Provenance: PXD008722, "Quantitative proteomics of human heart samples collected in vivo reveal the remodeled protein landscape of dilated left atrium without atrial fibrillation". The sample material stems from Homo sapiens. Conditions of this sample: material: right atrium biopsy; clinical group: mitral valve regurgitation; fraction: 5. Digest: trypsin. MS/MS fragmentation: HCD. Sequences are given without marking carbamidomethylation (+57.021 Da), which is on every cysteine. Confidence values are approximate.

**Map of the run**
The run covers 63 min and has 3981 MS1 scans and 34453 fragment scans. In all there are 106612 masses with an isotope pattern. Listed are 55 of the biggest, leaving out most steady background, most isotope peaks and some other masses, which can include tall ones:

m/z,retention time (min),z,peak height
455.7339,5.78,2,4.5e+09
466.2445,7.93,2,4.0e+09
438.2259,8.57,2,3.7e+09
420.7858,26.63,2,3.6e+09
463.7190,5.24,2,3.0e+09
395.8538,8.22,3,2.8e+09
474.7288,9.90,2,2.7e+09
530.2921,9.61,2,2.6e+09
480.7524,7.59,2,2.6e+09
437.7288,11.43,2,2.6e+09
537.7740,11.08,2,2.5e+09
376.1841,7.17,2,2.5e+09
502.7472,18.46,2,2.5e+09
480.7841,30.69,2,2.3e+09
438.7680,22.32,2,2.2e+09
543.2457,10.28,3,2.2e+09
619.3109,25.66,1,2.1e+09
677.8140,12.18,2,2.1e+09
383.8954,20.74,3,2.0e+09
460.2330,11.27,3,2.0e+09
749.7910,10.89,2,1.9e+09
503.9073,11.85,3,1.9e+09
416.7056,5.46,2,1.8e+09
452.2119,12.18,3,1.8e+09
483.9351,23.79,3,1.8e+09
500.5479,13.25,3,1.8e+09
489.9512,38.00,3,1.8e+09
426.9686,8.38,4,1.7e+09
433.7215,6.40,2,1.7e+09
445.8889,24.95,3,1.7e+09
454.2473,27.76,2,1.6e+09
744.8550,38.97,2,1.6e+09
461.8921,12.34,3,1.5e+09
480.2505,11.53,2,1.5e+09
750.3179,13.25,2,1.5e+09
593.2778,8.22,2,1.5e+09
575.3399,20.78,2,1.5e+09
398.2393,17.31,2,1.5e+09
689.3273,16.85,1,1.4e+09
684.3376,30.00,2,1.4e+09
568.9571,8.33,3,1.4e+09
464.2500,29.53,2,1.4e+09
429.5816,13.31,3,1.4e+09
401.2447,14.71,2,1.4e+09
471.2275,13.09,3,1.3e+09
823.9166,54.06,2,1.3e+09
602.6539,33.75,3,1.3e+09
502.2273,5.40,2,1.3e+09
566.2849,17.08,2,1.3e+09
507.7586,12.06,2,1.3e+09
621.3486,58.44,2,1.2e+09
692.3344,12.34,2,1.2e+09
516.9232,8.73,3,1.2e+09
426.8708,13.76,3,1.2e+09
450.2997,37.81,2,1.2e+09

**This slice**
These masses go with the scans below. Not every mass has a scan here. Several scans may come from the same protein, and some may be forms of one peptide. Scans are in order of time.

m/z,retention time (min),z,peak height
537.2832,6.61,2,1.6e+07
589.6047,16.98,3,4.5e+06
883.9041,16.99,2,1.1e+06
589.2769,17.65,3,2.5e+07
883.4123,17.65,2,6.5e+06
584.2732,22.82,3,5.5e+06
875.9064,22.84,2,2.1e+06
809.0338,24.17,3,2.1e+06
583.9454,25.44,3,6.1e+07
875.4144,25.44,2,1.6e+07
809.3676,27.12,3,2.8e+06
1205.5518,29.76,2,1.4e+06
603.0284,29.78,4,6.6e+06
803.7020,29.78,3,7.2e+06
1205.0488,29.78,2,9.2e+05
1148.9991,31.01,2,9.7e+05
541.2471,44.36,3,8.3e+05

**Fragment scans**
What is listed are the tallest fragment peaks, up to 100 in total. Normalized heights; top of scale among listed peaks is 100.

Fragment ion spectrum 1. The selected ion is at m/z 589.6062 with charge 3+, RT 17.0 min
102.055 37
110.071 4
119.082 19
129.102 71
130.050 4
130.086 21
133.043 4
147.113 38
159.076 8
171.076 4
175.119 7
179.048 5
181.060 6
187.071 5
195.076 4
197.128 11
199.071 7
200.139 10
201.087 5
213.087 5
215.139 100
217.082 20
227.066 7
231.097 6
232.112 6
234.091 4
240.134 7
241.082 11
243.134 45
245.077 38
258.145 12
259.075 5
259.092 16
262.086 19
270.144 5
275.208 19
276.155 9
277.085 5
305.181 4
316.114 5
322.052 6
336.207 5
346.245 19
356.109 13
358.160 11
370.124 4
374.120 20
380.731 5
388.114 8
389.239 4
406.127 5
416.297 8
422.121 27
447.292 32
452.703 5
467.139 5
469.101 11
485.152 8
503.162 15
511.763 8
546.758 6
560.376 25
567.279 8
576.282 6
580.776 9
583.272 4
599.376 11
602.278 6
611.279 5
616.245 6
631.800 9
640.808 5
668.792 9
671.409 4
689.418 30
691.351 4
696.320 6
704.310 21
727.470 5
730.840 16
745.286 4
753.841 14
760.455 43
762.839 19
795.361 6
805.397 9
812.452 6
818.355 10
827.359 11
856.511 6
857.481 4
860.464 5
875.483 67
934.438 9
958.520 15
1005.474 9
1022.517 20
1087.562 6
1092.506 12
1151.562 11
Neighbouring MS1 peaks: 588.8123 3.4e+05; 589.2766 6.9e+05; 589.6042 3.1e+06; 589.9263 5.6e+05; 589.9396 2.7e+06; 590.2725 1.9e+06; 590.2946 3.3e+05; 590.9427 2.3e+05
Candidate: LEDEEEM(+15.99)N(+0.98)AELTAKK - 99%
Matched peaks: imm. E at 102.055, y1-H2O at 129.102, y1-NH3 at 130.086, y1 at 147.113, int(N(+0.98)A-CO) at 159.076, int(N(+0.98)A) at 187.071, int(AK) at 200.139, int(AE) at 201.087, a2 at 215.139, int(ED-CO) at 217.082, int(ED-H2O) at 227.066, int(EE-CO) at 231.097, int(EE-H2O) at 241.082, b2 at 243.134, int(ED) at 245.077, int(EM(+15.99)-H2O) at 259.075, int(EE) at 259.092, y2 at 275.208, int(EM(+15.99)) at 277.085, int(N(+0.98)AE) at 316.114, y6-H2O²⁺ at 336.207, y3 at 346.245, int(EDE-H2O) at 356.109, b3 at 358.160, int(EDE) at 374.120, y7²⁺ at 380.731, int(EEM(+15.99)-H2O) at 388.114, int(EEM(+15.99)) at 406.127, y4 at 447.292, int(EDEE) at 503.162, y9²⁺ at 511.763, y5 at 560.376, y10-H2O²⁺ at 567.279, y10²⁺ at 576.282, b5 at 616.245, y11-H2O²⁺ at 631.800, y11²⁺ at 640.808, y6-H2O at 671.409, y6 at 689.418, y12-H2O²⁺ at 696.320, y13-CH4SO²⁺ at 730.840, b6 at 745.286, y13-H2O²⁺ at 753.841, y7 at 760.455, y13²⁺ at 762.839, y14-CH4SO²⁺ at 795.361, y14-H2O²⁺ at 818.355, y14²⁺ at 827.359, y8 at 875.483, y9-CH4SO at 958.520, y9 at 1022.517, y10-CH4SO at 1087.562, y10 at 1151.562

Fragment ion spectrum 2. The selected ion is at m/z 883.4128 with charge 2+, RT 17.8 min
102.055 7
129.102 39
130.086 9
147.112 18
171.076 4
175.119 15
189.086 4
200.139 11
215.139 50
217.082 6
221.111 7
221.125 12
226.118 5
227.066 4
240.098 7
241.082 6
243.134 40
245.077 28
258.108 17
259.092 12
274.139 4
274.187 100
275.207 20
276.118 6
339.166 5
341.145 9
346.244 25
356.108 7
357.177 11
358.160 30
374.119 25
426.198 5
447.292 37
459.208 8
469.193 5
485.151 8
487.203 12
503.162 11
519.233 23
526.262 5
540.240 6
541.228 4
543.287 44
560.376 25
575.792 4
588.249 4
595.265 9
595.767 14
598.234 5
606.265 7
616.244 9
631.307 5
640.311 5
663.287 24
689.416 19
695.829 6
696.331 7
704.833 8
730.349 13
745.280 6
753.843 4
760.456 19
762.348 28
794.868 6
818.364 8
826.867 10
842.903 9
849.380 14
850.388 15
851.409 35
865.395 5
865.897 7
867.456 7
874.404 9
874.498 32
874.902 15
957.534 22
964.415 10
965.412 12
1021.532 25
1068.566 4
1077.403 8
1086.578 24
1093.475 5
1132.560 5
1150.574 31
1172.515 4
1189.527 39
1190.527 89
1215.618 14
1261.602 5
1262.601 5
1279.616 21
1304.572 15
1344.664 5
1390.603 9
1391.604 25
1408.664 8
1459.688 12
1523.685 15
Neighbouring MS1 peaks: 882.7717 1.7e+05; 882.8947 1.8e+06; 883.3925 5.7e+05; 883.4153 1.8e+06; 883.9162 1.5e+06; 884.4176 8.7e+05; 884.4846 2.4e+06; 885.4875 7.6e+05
Against scan 1, the neutral mass is about 0.99 Da lighter. The peaks in common include that scan's b5, y1, y2, y3, y4, y5, y6 and y7. Moved by the same mass, divided by the ion's charge: that scan's y8 to 874.498, y9 to 1021.532, y10 to 1150.574, y10²⁺ to 575.792, y11²⁺ to 640.311.
Candidate: LEDEEEM(+15.99)NAELTAKK - 99%
Matched peaks: imm. E at 102.055, y1-H2O at 129.102, y1-NH3 at 130.086, y1 at 147.112, a2 at 215.139, b2 at 243.134, y2 at 275.207, y3 at 346.244, int(EDE-H2O) at 356.108, b3 at 358.160, int(EDE) at 374.119, y4 at 447.292, a4 at 459.208, b4-H2O at 469.193, b4 at 487.203, int(EDEE) at 503.162, y5 at 560.376, y10²⁺ at 575.792, a5 at 588.249, b5-H2O at 598.234, b5 at 616.244, y11-H2O²⁺ at 631.307, y11²⁺ at 640.311, y6 at 689.416, y12-H2O²⁺ at 695.829, y12-H2O²⁺ 13C at 696.331, y12²⁺ at 704.833, y13-CH4SO²⁺ at 730.349, y7 at 760.456, y13²⁺ at 762.348, y14-CH4SO²⁺ at 794.868, y14²⁺ at 826.867, p-CH4SO²⁺ at 851.409, p-H2O²⁺ at 874.404, y8 at 874.498, p-NH3²⁺ at 874.902, y9-CH4SO at 957.534, y9 at 1021.532, b9 at 1077.403, y10-CH4SO at 1086.578, y10-H2O at 1132.560, y10 at 1150.574, y11-CH4SO at 1215.618, y11-H2O at 1261.602, y11-NH3 at 1262.601, y11 at 1279.616, y12-CH4SO at 1344.664, y12 at 1408.664, y13-CH4SO at 1459.688, y13 at 1523.685

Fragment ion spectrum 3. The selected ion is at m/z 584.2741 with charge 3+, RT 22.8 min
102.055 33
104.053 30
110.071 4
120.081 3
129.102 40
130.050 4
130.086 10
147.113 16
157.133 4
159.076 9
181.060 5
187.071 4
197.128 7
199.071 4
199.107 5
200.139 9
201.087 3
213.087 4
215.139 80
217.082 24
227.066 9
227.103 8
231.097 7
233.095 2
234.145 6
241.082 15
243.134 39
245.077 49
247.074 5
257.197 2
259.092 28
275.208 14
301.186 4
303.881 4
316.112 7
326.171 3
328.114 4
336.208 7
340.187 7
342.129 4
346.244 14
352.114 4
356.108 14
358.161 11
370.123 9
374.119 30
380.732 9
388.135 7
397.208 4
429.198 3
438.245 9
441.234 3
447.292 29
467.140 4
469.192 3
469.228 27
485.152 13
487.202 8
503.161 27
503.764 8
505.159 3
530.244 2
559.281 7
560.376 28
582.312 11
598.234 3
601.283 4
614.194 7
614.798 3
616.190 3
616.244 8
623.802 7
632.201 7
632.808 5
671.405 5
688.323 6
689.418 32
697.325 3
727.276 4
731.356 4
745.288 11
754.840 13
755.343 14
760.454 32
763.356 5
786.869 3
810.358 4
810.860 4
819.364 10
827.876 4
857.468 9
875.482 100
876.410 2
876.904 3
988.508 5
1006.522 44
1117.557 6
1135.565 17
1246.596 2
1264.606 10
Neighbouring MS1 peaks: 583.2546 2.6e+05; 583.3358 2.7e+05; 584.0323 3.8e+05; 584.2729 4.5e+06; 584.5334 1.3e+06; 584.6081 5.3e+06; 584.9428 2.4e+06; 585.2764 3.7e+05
Compared with scan 1, the neutral mass is about 16.00 Da lighter. The peaks in common include that scan's y2, y3, y4, y5, y6, y7, y7²⁺ and y8. Moved by the same mass, divided by the ion's charge: that scan's y9 to 1006.522, y9²⁺ to 503.764, y10 to 1135.565, y11²⁺ to 632.808, y13²⁺ to 754.840.
Candidate: LEDEEEMN(+0.98)AELTAKK - 99%
Matched peaks: imm. E at 102.055, imm. M at 104.053, y1-H2O at 129.102, y1-NH3 at 130.086, y1 at 147.113, int(N(+0.98)A-CO) at 159.076, int(N(+0.98)A) at 187.071, int(AK) at 200.139, int(AE) at 201.087, a2 at 215.139, int(ED-CO) at 217.082, int(ED-H2O) at 227.066, int(EE-CO) at 231.097, int(EE-H2O) at 241.082, b2 at 243.134, int(ED) at 245.077, int(MN(+0.98)) at 247.074, y2-H2O at 257.197, int(EE) at 259.092, y2 at 275.208, int(TAK) at 301.186, int(N(+0.98)AE) at 316.112, y6-H2O²⁺ at 336.208, y3 at 346.244, int(EDE-H2O) at 356.108, b3 at 358.161, int(EEE-H2O) at 370.123, int(EDE) at 374.119, y7²⁺ at 380.732, int(EEE) at 388.135, int(N(+0.98)AEL) at 429.198, y8²⁺ at 438.245, y4 at 447.292, b4-H2O at 469.192, b4 at 487.202, int(EDEE) at 503.161, y9²⁺ at 503.764, int(EEMN(+0.98)) at 505.159, y10-H2O²⁺ at 559.281, y5 at 560.376, b5-H2O at 598.234, b5 at 616.244, y11-H2O²⁺ at 623.802, y11²⁺ at 632.808, y6-H2O at 671.405, y12-H2O²⁺ at 688.323, y6 at 689.418, y12²⁺ at 697.325, b6-H2O at 727.276, b6 at 745.288, y13²⁺ at 754.840, y13²⁺ 13C at 755.343, y7 at 760.454, y14-H2O²⁺ at 810.358, y14-H2O²⁺ 13C at 810.860, y14²⁺ at 819.364, y8-H2O at 857.468, y8 at 875.482, y9-H2O at 988.508, y9 at 1006.522, y10-H2O at 1117.557, y10 at 1135.565, y11-H2O at 1246.596, y11 at 1264.606

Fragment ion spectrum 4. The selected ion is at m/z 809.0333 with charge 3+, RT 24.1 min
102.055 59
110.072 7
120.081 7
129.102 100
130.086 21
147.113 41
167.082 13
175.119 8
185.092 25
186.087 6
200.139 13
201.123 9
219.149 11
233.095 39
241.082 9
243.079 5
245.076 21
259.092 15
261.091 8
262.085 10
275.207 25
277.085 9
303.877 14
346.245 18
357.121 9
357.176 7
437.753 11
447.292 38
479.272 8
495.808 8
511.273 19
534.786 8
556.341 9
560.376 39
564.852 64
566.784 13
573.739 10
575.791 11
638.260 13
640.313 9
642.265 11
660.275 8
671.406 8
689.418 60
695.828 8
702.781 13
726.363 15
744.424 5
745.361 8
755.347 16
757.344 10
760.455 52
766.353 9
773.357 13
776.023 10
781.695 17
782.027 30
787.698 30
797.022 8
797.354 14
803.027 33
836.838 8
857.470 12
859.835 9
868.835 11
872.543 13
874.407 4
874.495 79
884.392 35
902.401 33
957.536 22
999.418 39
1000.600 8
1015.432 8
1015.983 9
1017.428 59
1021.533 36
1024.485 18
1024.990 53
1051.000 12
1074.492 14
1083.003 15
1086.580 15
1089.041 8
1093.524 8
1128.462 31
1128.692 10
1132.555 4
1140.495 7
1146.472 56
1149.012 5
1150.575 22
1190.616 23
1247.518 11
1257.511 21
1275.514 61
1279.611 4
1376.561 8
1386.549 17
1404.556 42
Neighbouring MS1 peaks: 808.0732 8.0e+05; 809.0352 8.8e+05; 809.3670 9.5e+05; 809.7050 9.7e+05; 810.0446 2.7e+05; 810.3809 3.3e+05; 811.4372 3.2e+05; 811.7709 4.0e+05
Relative to scan 2, this peptide measures about 659.27 Da heavier. The peaks in common include that scan's y6, y7, y8, y9, y10, y10²⁺, y11 and y11²⁺. Moved by the same mass: scan 2's b2 to 902.401 (b7 here), b3 to 1017.428 (b8 here), b4 to 1146.472 (b9 here), b5 to 1275.514 (b10 here).
Candidate: EMNERLEDEEEM(+15.99)NAELTAKK - 99%
Matched peaks: a1 at 102.055, y1-H2O at 129.102, y1-NH3 at 130.086, y1 at 147.113, int(NA) at 186.087, int(AK) at 200.139, a2 at 233.095, int(EE-H2O) at 241.082, b2-H2O at 243.079, int(ED) at 245.076, int(EE) at 259.092, b2 at 261.091, int(M(+15.99)N) at 262.085, y2 at 275.207, int(EM(+15.99)) at 277.085, y3 at 346.245, b3-H2O at 357.121, y8²⁺ at 437.753, y4 at 447.292, y9-CH4SO²⁺ at 479.272, y9²⁺ at 511.273, y5 at 560.376, y10-H2O²⁺ at 566.784, b9²⁺ at 573.739, y10²⁺ at 575.791, b10²⁺ at 638.260, y11²⁺ at 640.313, b5-H2O at 642.265, b5 at 660.275, y6-H2O at 671.406, y6 at 689.418, y12-H2O²⁺ at 695.828, b11²⁺ at 702.781, a6 at 745.361, b6-H2O at 755.347, y7 at 760.455, b6 at 773.357, p-CH4SO³⁺ at 787.698, p-H2O³⁺ at 803.027, y8-NH3 at 857.470, b14-H2O²⁺ at 859.835, b14²⁺ at 868.835, y15-H2O²⁺ at 874.407, y8 at 874.495, b7-H2O at 884.392, b7 at 902.401, y9-CH4SO at 957.536, b8-H2O at 999.418, b8 at 1017.428, y9 at 1021.533, y18-CH4SO²⁺ at 1051.000, y18-NH3²⁺ at 1074.492, y18²⁺ at 1083.003, y10-CH4SO at 1086.580, b9-H2O at 1128.462, y10-H2O at 1132.555, b9 at 1146.472, y10 at 1150.575, a10 at 1247.518, b10-H2O at 1257.511, b10 at 1275.514, y11 at 1279.611, a11 at 1376.561, b11-H2O at 1386.549, b11 at 1404.556

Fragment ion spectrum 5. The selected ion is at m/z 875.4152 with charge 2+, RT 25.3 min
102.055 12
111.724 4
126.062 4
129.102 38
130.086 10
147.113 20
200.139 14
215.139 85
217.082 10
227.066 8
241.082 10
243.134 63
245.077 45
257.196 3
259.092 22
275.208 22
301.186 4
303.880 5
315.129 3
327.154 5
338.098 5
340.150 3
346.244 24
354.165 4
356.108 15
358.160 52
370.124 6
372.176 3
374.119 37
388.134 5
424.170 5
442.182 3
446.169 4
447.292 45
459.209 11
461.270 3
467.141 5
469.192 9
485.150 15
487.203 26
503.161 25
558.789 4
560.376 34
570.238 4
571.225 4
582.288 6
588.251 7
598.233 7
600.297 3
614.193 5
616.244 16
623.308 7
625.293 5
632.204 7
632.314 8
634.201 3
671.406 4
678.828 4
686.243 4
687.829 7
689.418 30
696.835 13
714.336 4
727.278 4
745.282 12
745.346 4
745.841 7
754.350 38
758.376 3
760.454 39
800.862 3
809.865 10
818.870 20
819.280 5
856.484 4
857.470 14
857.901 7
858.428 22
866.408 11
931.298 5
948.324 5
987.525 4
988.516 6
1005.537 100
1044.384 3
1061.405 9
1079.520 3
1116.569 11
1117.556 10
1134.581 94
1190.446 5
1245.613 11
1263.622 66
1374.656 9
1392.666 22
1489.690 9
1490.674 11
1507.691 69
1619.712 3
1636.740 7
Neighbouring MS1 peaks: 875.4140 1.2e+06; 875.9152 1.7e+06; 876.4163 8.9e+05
Relative to scan 3, the neutral mass is about 0.98 Da lighter. Shared peaks include that scan's b6, y1, y2, y3, y4, y5, y6 and y7. Moved by the same mass, divided by the ion's charge: scan 3's y9 to 1005.537, y10 to 1134.581, y11 to 1263.622, y11²⁺ to 632.314, y12²⁺ to 696.835.
Candidate: LEDEEEMNAELTAKK - 99%
Matched peaks: imm. E at 102.055, y1-H2O at 129.102, y1-NH3 at 130.086, y1 at 147.113, int(AK) at 200.139, a2 at 215.139, int(ED-CO) at 217.082, int(ED-H2O) at 227.066, int(EE-H2O) at 241.082, b2 at 243.134, int(ED) at 245.077, y2-H2O at 257.196, int(EE) at 259.092, y2 at 275.208, int(TAK) at 301.186, int(NAE) at 315.129, b3-H2O at 340.150, y3 at 346.244, int(EDE-H2O) at 356.108, b3 at 358.160, int(EEE-H2O) at 370.124, int(EDE) at 374.119, int(EEE) at 388.134, int(EMNA) at 446.169, y4 at 447.292, a4 at 459.209, b4-H2O at 469.192, b4 at 487.203, int(EDEE) at 503.161, y10-H2O²⁺ at 558.789, y5 at 560.376, a5 at 588.251, b5-H2O at 598.233, b5 at 616.244, y11-H2O²⁺ at 623.308, y11²⁺ at 632.314, y6-H2O at 671.406, y12-H2O²⁺ at 687.829, y6 at 689.418, y12²⁺ at 696.835, b6-H2O at 727.278, b6 at 745.282, y13-H2O²⁺ at 745.346, y13-NH3²⁺ at 745.841, y13²⁺ at 754.350, y7 at 760.454, y14-H2O²⁺ at 809.865, y14²⁺ at 818.870, y8-H2O at 856.484, y8-NH3 at 857.470, p-H2O²⁺ at 866.408, y9-H2O at 987.525, y9-NH3 at 988.516, y9 at 1005.537, b9-NH3 at 1044.384, b9 at 1061.405, y10-H2O at 1116.569, y10-NH3 at 1117.556, y10 at 1134.581, b10 at 1190.446, y11-H2O at 1245.613, y11 at 1263.622, y12-H2O at 1374.656, y12 at 1392.666, y13-H2O at 1489.690, y13-NH3 at 1490.674, y13 at 1507.691, y14-NH3 at 1619.712, y14 at 1636.740

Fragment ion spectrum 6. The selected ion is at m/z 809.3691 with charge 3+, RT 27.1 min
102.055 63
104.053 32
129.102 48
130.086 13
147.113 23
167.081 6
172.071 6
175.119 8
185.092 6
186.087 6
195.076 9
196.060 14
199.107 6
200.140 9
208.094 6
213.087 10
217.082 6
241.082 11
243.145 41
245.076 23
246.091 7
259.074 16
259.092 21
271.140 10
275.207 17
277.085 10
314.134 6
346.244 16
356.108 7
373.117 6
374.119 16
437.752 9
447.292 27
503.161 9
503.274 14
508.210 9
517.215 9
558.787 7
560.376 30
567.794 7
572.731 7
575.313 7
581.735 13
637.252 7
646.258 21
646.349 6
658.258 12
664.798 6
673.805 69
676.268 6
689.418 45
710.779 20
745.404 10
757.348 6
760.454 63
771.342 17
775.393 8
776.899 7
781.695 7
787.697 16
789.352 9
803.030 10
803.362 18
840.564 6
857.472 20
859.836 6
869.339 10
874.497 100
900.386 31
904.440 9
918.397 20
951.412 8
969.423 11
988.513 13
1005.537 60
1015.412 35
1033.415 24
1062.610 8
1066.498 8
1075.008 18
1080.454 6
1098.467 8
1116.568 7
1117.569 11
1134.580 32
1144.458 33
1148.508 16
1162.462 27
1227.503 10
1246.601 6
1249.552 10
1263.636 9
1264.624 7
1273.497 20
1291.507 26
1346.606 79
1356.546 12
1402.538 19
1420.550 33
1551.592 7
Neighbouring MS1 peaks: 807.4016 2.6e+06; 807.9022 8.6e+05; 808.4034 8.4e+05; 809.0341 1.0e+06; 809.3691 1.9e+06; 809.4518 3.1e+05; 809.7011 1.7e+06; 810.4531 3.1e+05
Candidate: EM(+15.99)NERLEDEEEMNAELTAKK picked at isotope +1 - 99%
Matched peaks: a1 at 102.055, imm. M at 104.053, y1-H2O at 129.102, y1-NH3 at 130.086, y1 at 147.113, int(NA) at 186.087, int(AK) at 200.140, b2-CH4SO at 213.087, int(ED-CO) at 217.082, int(EE-H2O) at 241.082, int(ED) at 245.076, int(MN) at 246.091, b2-H2O at 259.074, int(EE) at 259.092, y2 at 275.207, b2 at 277.085, y3 at 346.244, int(EDE-H2O) at 356.108, b3-H2O at 373.117, int(EDE) at 374.119, y8²⁺ at 437.752, y4 at 447.292, int(EDEE) at 503.161, y9²⁺ at 503.274, b8-H2O²⁺ at 508.210, b8²⁺ at 517.215, y10-H2O²⁺ at 558.787, y5 at 560.376, y10²⁺ at 567.794, b9-H2O²⁺ at 572.731, b9²⁺ at 581.735, b10-H2O²⁺ at 637.252, b10²⁺ at 646.258, b5-H2O at 658.258, b5 at 676.268, y6 at 689.418, b11²⁺ at 710.779, y7 at 760.454, b6-H2O at 771.342, p-CH4SO³⁺ at 787.697, b6 at 789.352, p-H2O³⁺ at 803.030, p-NH3³⁺ at 803.362, y8-NH3 at 857.472, b14-H2O²⁺ at 859.836, y8 at 874.497, b7-H2O at 900.386, b7 at 918.397, b8-CH4SO at 969.423, y9-NH3 at 988.513, y9 at 1005.537, b8-H2O at 1015.412, b8 at 1033.415, y18-NH3²⁺ at 1066.498, y18²⁺ at 1075.008, b9-CH4SO at 1098.467, y10-H2O at 1116.568, y10-H2O 13C at 1117.569, y10 at 1134.580, b9-H2O at 1144.458, b9 at 1162.462, b10-CH4SO at 1227.503, y11-NH3 at 1246.601, b10-H2O at 1273.497, b10 at 1291.507, b11-CH4SO at 1356.546, b11-H2O at 1402.538, b11 at 1420.550, b12 at 1551.592

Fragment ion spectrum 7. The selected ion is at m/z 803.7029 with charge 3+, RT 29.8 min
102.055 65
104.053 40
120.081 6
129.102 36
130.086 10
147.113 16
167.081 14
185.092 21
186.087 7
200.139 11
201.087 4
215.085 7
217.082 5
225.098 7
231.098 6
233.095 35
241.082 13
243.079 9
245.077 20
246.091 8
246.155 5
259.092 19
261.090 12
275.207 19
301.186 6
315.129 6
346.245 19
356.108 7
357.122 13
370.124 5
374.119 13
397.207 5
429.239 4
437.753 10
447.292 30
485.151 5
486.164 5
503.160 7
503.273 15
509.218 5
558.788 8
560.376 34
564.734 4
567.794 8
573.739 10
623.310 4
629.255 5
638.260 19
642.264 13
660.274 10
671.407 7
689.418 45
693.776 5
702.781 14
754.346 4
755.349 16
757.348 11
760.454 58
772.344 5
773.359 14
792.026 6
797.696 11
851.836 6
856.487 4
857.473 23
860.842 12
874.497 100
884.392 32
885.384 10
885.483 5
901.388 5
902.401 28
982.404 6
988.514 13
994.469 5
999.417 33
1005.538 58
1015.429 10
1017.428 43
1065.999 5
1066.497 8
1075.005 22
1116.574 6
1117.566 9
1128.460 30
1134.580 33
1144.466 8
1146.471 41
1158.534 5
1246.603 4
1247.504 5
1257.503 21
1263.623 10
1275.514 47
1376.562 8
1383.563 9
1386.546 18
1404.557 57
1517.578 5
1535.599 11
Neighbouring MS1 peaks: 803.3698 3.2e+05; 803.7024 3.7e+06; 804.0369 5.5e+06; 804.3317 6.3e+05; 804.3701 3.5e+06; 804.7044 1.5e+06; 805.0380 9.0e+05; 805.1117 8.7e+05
Relative to scan 4, the neutral mass is about 15.99 Da lighter. Recurring here: scan 4's y2, y3, y4, y5, y6, y7, y8 and y8²⁺. Moved by the same mass, divided by the ion's charge: scan 4's b14²⁺ to 860.842, y9 to 1005.538, y9²⁺ to 503.273, y10 to 1134.580, y10²⁺ to 567.794.
Candidate: EMNERLEDEEEMNAELTAKK - 99%
Matched peaks: a1 at 102.055, imm. M at 104.053, y1-H2O at 129.102, y1-NH3 at 130.086, y1 at 147.113, int(NA) at 186.087, int(AK) at 200.139, int(AE) at 201.087, int(ED-CO) at 217.082, int(EE-CO) at 231.098, a2 at 233.095, int(EE-H2O) at 241.082, b2-H2O at 243.079, int(ED) at 245.077, int(MN) at 246.091, int(EE) at 259.092, b2 at 261.090, y2 at 275.207, int(TAK) at 301.186, int(NAE) at 315.129, y3 at 346.245, int(EDE-H2O) at 356.108, b3-H2O at 357.122, int(EDE) at 374.119, y8-NH3²⁺ at 429.239, y8²⁺ at 437.753, y4 at 447.292, b4-H2O at 486.164, int(EDEE) at 503.160, y9²⁺ at 503.273, b8²⁺ at 509.218, y10-H2O²⁺ at 558.788, y5 at 560.376, b9-H2O²⁺ at 564.734, y10²⁺ at 567.794, b9²⁺ at 573.739, y11-H2O²⁺ at 623.310, b10-H2O²⁺ at 629.255, b10²⁺ at 638.260, b5-H2O at 642.264, b5 at 660.274, y6-H2O at 671.407, y6 at 689.418, b11-H2O²⁺ at 693.776, b11²⁺ at 702.781, y13²⁺ at 754.346, b6-H2O at 755.349, y7 at 760.454, b6 at 773.359, p-H2O³⁺ at 797.696, b14-H2O²⁺ at 851.836, y8-H2O at 856.487, y8-NH3 at 857.473, b14²⁺ at 860.842, y8 at 874.497, b7-H2O at 884.392, b7-NH3 at 885.384, b7 at 902.401, y9-NH3 at 988.514, b8-H2O at 999.417, y9 at 1005.538, b8 at 1017.428, y18-H2O²⁺ at 1065.999, y18-NH3²⁺ at 1066.497, y18²⁺ at 1075.005, y10-H2O at 1116.574, b9-H2O at 1128.460, y10 at 1134.580, b9 at 1146.471, y11-NH3 at 1246.603, b10-H2O at 1257.503, y11 at 1263.623, b10 at 1275.514, a11 at 1376.562, b11-H2O at 1386.546, b11 at 1404.557, b12-H2O at 1517.578, b12 at 1535.599

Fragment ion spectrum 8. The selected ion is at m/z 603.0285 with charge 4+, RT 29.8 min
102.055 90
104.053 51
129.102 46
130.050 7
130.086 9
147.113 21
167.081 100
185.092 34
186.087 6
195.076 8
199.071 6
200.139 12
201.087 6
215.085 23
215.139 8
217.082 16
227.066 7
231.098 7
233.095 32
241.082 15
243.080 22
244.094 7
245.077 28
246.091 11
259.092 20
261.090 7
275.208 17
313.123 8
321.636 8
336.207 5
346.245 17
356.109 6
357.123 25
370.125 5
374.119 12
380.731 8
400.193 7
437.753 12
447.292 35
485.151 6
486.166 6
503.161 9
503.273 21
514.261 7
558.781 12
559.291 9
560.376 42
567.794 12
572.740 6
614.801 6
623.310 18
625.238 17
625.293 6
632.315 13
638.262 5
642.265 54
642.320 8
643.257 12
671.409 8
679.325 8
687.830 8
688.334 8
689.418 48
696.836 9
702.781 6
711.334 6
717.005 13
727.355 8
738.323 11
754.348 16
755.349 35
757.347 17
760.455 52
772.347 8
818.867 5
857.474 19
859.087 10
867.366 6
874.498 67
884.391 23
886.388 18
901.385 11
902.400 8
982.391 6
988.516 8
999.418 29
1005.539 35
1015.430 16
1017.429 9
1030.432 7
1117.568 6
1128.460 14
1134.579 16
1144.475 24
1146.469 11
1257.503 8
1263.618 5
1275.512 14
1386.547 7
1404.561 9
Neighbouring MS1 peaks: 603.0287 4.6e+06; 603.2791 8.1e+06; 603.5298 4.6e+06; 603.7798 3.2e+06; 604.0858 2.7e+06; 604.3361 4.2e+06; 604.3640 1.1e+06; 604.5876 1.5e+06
The same neutral mass as scan 7, at another charge and at about the same time. Shared peaks include that scan's y8, y8²⁺, y9, y9²⁺, y10, y10²⁺, y11 and y13²⁺.
Candidate: EMNERLEDEEEMNAELTAKK - 99%
Matched peaks: a1 at 102.055, imm. M at 104.053, y1-H2O at 129.102, y1-NH3 at 130.086, y1 at 147.113, int(NA) at 186.087, int(AK) at 200.139, int(AE) at 201.087, int(LT) at 215.139, int(ED-CO) at 217.082, int(ED-H2O) at 227.066, int(EE-CO) at 231.098, a2 at 233.095, int(EE-H2O) at 241.082, b2-H2O at 243.080, int(NE) at 244.094, int(ED) at 245.077, int(MN) at 246.091, int(EE) at 259.092, b2 at 261.090, y2 at 275.208, b5-H2O²⁺ at 321.636, y6-H2O²⁺ at 336.207, y3 at 346.245, int(EDE-H2O) at 356.109, b3-H2O at 357.123, int(EDE) at 374.119, y7²⁺ at 380.731, int(NER) at 400.193, y8²⁺ at 437.753, y4 at 447.292, b4-H2O at 486.166, int(EDEE) at 503.161, y9²⁺ at 503.273, int(RLED) at 514.261, y5 at 560.376, y10²⁺ at 567.794, y11-H2O²⁺ at 623.310, y11²⁺ at 632.315, b10²⁺ at 638.262, b5-H2O at 642.265, y6-H2O at 671.409, y12-H2O²⁺ at 687.830, y12-H2O²⁺ 13C at 688.334, y6 at 689.418, y12²⁺ at 696.836, b11²⁺ at 702.781, y18³⁺ at 717.005, y13²⁺ at 754.348, b6-H2O at 755.349, y7 at 760.455, y14²⁺ at 818.867, y8-NH3 at 857.474, y8 at 874.498, b7-H2O at 884.391, b7 at 902.400, y9-NH3 at 988.516, b8-H2O at 999.418, y9 at 1005.539, b8 at 1017.429, b9-H2O at 1128.460, y10 at 1134.579, b9 at 1146.469, b10-H2O at 1257.503, y11 at 1263.618, b10 at 1275.512, b11-H2O at 1386.547, b11 at 1404.561

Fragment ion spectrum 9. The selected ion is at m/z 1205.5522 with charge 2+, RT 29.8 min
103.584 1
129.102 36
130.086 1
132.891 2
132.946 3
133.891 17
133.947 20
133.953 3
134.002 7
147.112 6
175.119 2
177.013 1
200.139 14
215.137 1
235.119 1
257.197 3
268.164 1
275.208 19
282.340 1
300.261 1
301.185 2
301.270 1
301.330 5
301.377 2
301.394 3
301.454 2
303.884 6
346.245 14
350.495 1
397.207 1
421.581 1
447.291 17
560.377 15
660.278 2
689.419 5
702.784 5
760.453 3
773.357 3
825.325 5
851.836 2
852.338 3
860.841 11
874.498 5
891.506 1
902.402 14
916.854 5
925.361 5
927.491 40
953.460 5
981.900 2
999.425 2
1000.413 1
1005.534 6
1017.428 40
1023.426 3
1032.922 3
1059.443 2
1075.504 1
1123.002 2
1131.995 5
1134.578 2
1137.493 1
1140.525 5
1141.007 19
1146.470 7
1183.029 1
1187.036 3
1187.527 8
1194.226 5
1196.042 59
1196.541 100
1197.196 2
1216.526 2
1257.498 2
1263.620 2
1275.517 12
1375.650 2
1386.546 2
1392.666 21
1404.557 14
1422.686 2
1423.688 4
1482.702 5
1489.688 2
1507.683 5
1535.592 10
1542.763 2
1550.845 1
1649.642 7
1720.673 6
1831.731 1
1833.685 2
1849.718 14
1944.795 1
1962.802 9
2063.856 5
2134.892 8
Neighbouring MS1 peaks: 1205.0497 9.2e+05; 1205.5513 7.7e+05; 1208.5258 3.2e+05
Candidate: EMNERLEDEEEMNAELTAKK picked at isotope +1 - 99%
Matched peaks: y1-H2O at 129.102, y1-NH3 at 130.086, y1 at 147.112, int(AK) at 200.139, int(LT) at 215.137, y2-H2O at 257.197, y2 at 275.208, int(TAK) at 301.185, y3 at 346.245, y4 at 447.291, y5 at 560.377, b5 at 660.278, y6 at 689.419, b11²⁺ at 702.784, y7 at 760.453, b6 at 773.357, b13²⁺ at 825.325, b14-H2O²⁺ at 851.836, b14-NH3²⁺ at 852.338, b14²⁺ at 860.841, y8 at 874.498, b7 at 902.402, b15-NH3²⁺ at 916.854, b15²⁺ at 925.361, y16²⁺ at 953.460, b16²⁺ at 981.900, b8-H2O at 999.425, b8-NH3 at 1000.413, y9 at 1005.534, b8 at 1017.428, b17-H2O²⁺ at 1023.426, b18-NH3²⁺ at 1059.443, b19-H2O²⁺ at 1123.002, b19²⁺ at 1131.995, y10 at 1134.578, y19²⁺ at 1140.525, b9 at 1146.470, p-H2O²⁺ at 1196.042, p-NH3²⁺ at 1196.541, b10-H2O at 1257.498, y11 at 1263.620, b10 at 1275.517, y12-NH3 at 1375.650, b11-H2O at 1386.546, y12 at 1392.666, b11 at 1404.557, y13-H2O at 1489.688, y13 at 1507.683, b12 at 1535.592, b13 at 1649.642, b14 at 1720.673, b15 at 1849.718, b16-H2O at 1944.795, b16 at 1962.802, b17 at 2063.856, b18 at 2134.892

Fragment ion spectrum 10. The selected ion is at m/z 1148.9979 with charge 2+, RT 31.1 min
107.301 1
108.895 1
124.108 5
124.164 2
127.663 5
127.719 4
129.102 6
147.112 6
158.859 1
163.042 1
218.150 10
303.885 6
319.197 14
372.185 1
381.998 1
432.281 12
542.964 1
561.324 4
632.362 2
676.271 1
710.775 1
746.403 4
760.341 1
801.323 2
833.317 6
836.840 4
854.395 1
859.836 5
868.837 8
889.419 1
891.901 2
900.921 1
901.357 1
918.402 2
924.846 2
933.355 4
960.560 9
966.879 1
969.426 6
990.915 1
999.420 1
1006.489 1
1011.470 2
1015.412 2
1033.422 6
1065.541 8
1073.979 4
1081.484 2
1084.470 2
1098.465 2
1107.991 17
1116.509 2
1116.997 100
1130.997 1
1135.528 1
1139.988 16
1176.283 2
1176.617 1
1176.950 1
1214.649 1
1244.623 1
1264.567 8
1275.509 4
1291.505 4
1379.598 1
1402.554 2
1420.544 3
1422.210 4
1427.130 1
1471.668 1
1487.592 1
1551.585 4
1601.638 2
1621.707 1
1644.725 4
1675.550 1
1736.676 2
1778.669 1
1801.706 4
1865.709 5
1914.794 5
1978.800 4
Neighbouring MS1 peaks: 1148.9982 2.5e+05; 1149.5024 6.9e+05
Compared with scan 4, this peptide measures about 128.10 Da lighter. The peaks in common include that scan's b14²⁺ and y1. Shifted by that mass: that scan's y3 to 218.150 (y2 here), y4 to 319.197 (y3 here), y5 to 432.281 (y4 here), y6 to 561.324 (y5 here), y7 to 632.362 (y6 here).
Candidate: EM(+15.99)NERLEDEEEMNAELTAK - 99%
Matched peaks: y1-H2O at 129.102, y1 at 147.112, y2 at 218.150, y3 at 319.197, y4 at 432.281, y5 at 561.324, y6 at 632.362, b5 at 676.271, b11²⁺ at 710.775, y7 at 746.403, b13²⁺ at 833.317, b7-CH4SO at 854.395, b14-H2O²⁺ at 859.836, b14²⁺ at 868.837, y15²⁺ at 889.419, b7 at 918.402, b15-NH3²⁺ at 924.846, b15²⁺ at 933.355, b8-CH4SO at 969.426, y9 at 1006.489, b8-H2O at 1015.412, b8 at 1033.422, y18²⁺ at 1084.470, b9-CH4SO at 1098.465, p-CH4SO²⁺ at 1116.997, y10 at 1135.528, p-H2O²⁺ at 1139.988, y11 at 1264.567, b10 at 1291.505, y12 at 1379.598, b11-H2O at 1402.554, b11 at 1420.544, b12-CH4SO at 1487.592, b12 at 1551.585, b13-CH4SO at 1601.638, y14 at 1621.707, b14 at 1736.676, b15-CH4SO at 1801.706, b15 at 1865.709, b16-CH4SO at 1914.794, b16 at 1978.800

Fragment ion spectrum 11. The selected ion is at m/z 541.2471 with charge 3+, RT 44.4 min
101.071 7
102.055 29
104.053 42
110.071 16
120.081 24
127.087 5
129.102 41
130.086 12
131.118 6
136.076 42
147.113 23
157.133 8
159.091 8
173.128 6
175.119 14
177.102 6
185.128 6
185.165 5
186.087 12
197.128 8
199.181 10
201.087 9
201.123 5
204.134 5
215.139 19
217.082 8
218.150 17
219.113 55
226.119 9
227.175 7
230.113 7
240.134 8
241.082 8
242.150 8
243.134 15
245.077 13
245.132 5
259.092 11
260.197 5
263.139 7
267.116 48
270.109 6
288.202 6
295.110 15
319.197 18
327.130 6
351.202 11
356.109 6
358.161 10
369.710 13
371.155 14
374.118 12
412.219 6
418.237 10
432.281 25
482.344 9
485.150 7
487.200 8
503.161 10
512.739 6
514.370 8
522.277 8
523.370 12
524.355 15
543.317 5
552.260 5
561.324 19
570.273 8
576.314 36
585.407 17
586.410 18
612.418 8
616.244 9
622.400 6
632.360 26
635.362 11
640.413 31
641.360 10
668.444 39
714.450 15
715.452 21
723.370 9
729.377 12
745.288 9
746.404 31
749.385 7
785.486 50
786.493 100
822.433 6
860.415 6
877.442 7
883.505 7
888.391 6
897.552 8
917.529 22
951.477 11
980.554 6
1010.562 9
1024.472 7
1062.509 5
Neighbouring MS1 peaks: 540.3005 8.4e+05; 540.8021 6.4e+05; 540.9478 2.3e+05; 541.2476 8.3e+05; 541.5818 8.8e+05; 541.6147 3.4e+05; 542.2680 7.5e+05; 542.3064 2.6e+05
Relative to scan 5, this peptide measures about 128.10 Da lighter. Recurring here: that scan's b2, b3, b4, b5, b6 and y1. Moved by the same mass: scan 5's y3 to 218.150 (y2 here), y4 to 319.197 (y3 here), y5 to 432.281 (y4 here), y6 to 561.324 (y5 here), y7 to 632.360 (y6 here).
Candidate: LEDEEEMNAELTAK - 99%
Matched peaks: imm. E at 102.055, imm. M at 104.053, y1-H2O at 129.102, y1-NH3 at 130.086, y1 at 147.113, y2-NH3 at 201.123, a2 at 215.139, y2 at 218.150, b2 at 243.134, y3 at 319.197, int(EDE-H2O) at 356.109, b3 at 358.161, int(EDE) at 374.118, y4 at 432.281, b4 at 487.200, int(EDEE) at 503.161, y5-H2O at 543.317, y5 at 561.324, b5 at 616.244, y6 at 632.360, y7-NH3 at 729.377, b6 at 745.288, y7 at 746.404, y8-NH3 at 860.415, y8 at 877.442

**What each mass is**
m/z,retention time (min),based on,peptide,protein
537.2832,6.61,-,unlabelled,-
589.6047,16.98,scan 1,LEDEEEM(+15.99)N(+0.98)AELTAKK,MYH6 (or a close relative)
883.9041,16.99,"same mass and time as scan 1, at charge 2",LEDEEEM(+15.99)N(+0.98)AELTAKK,MYH6 (or a close relative)
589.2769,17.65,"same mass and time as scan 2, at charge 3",LEDEEEM(+15.99)NAELTAKK,MYH6 (or a close relative)
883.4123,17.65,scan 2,LEDEEEM(+15.99)NAELTAKK,MYH6 (or a close relative)
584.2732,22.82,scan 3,LEDEEEMN(+0.98)AELTAKK,MYH6 (or a close relative)
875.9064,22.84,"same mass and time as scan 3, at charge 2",LEDEEEMN(+0.98)AELTAKK,MYH6 (or a close relative)
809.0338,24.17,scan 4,EMNERLEDEEEM(+15.99)NAELTAKK,MYH6 (or a close relative)
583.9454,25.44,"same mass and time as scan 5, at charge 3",LEDEEEMNAELTAKK,MYH6 (or a close relative)
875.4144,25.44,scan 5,LEDEEEMNAELTAKK,MYH6 (or a close relative)
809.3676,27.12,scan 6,EM(+15.99)NERLEDEEEMNAELTAKK picked at isotope +1,MYH6 (or a close relative)
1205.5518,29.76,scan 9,EMNERLEDEEEMNAELTAKK picked at isotope +1,MYH6 (or a close relative)
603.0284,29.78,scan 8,EMNERLEDEEEMNAELTAKK,MYH6 (or a close relative)
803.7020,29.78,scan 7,EMNERLEDEEEMNAELTAKK,MYH6 (or a close relative)
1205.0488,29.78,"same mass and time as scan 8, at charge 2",EMNERLEDEEEMNAELTAKK,MYH6 (or a close relative)
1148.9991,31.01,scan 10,EM(+15.99)NERLEDEEEMNAELTAK,MYH6 (or a close relative)
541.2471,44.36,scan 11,LEDEEEMNAELTAK,MYH6 (or a close relative)

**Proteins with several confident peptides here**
- Scans 1, 2, 3, 4, 5, 6, 7, 8, 9, 10 and 11: 4 peptides of Myosin-6 (MYH6, P13533). These scans cover residues 923-942 of its 1939 residues. Each could also come from a close relative.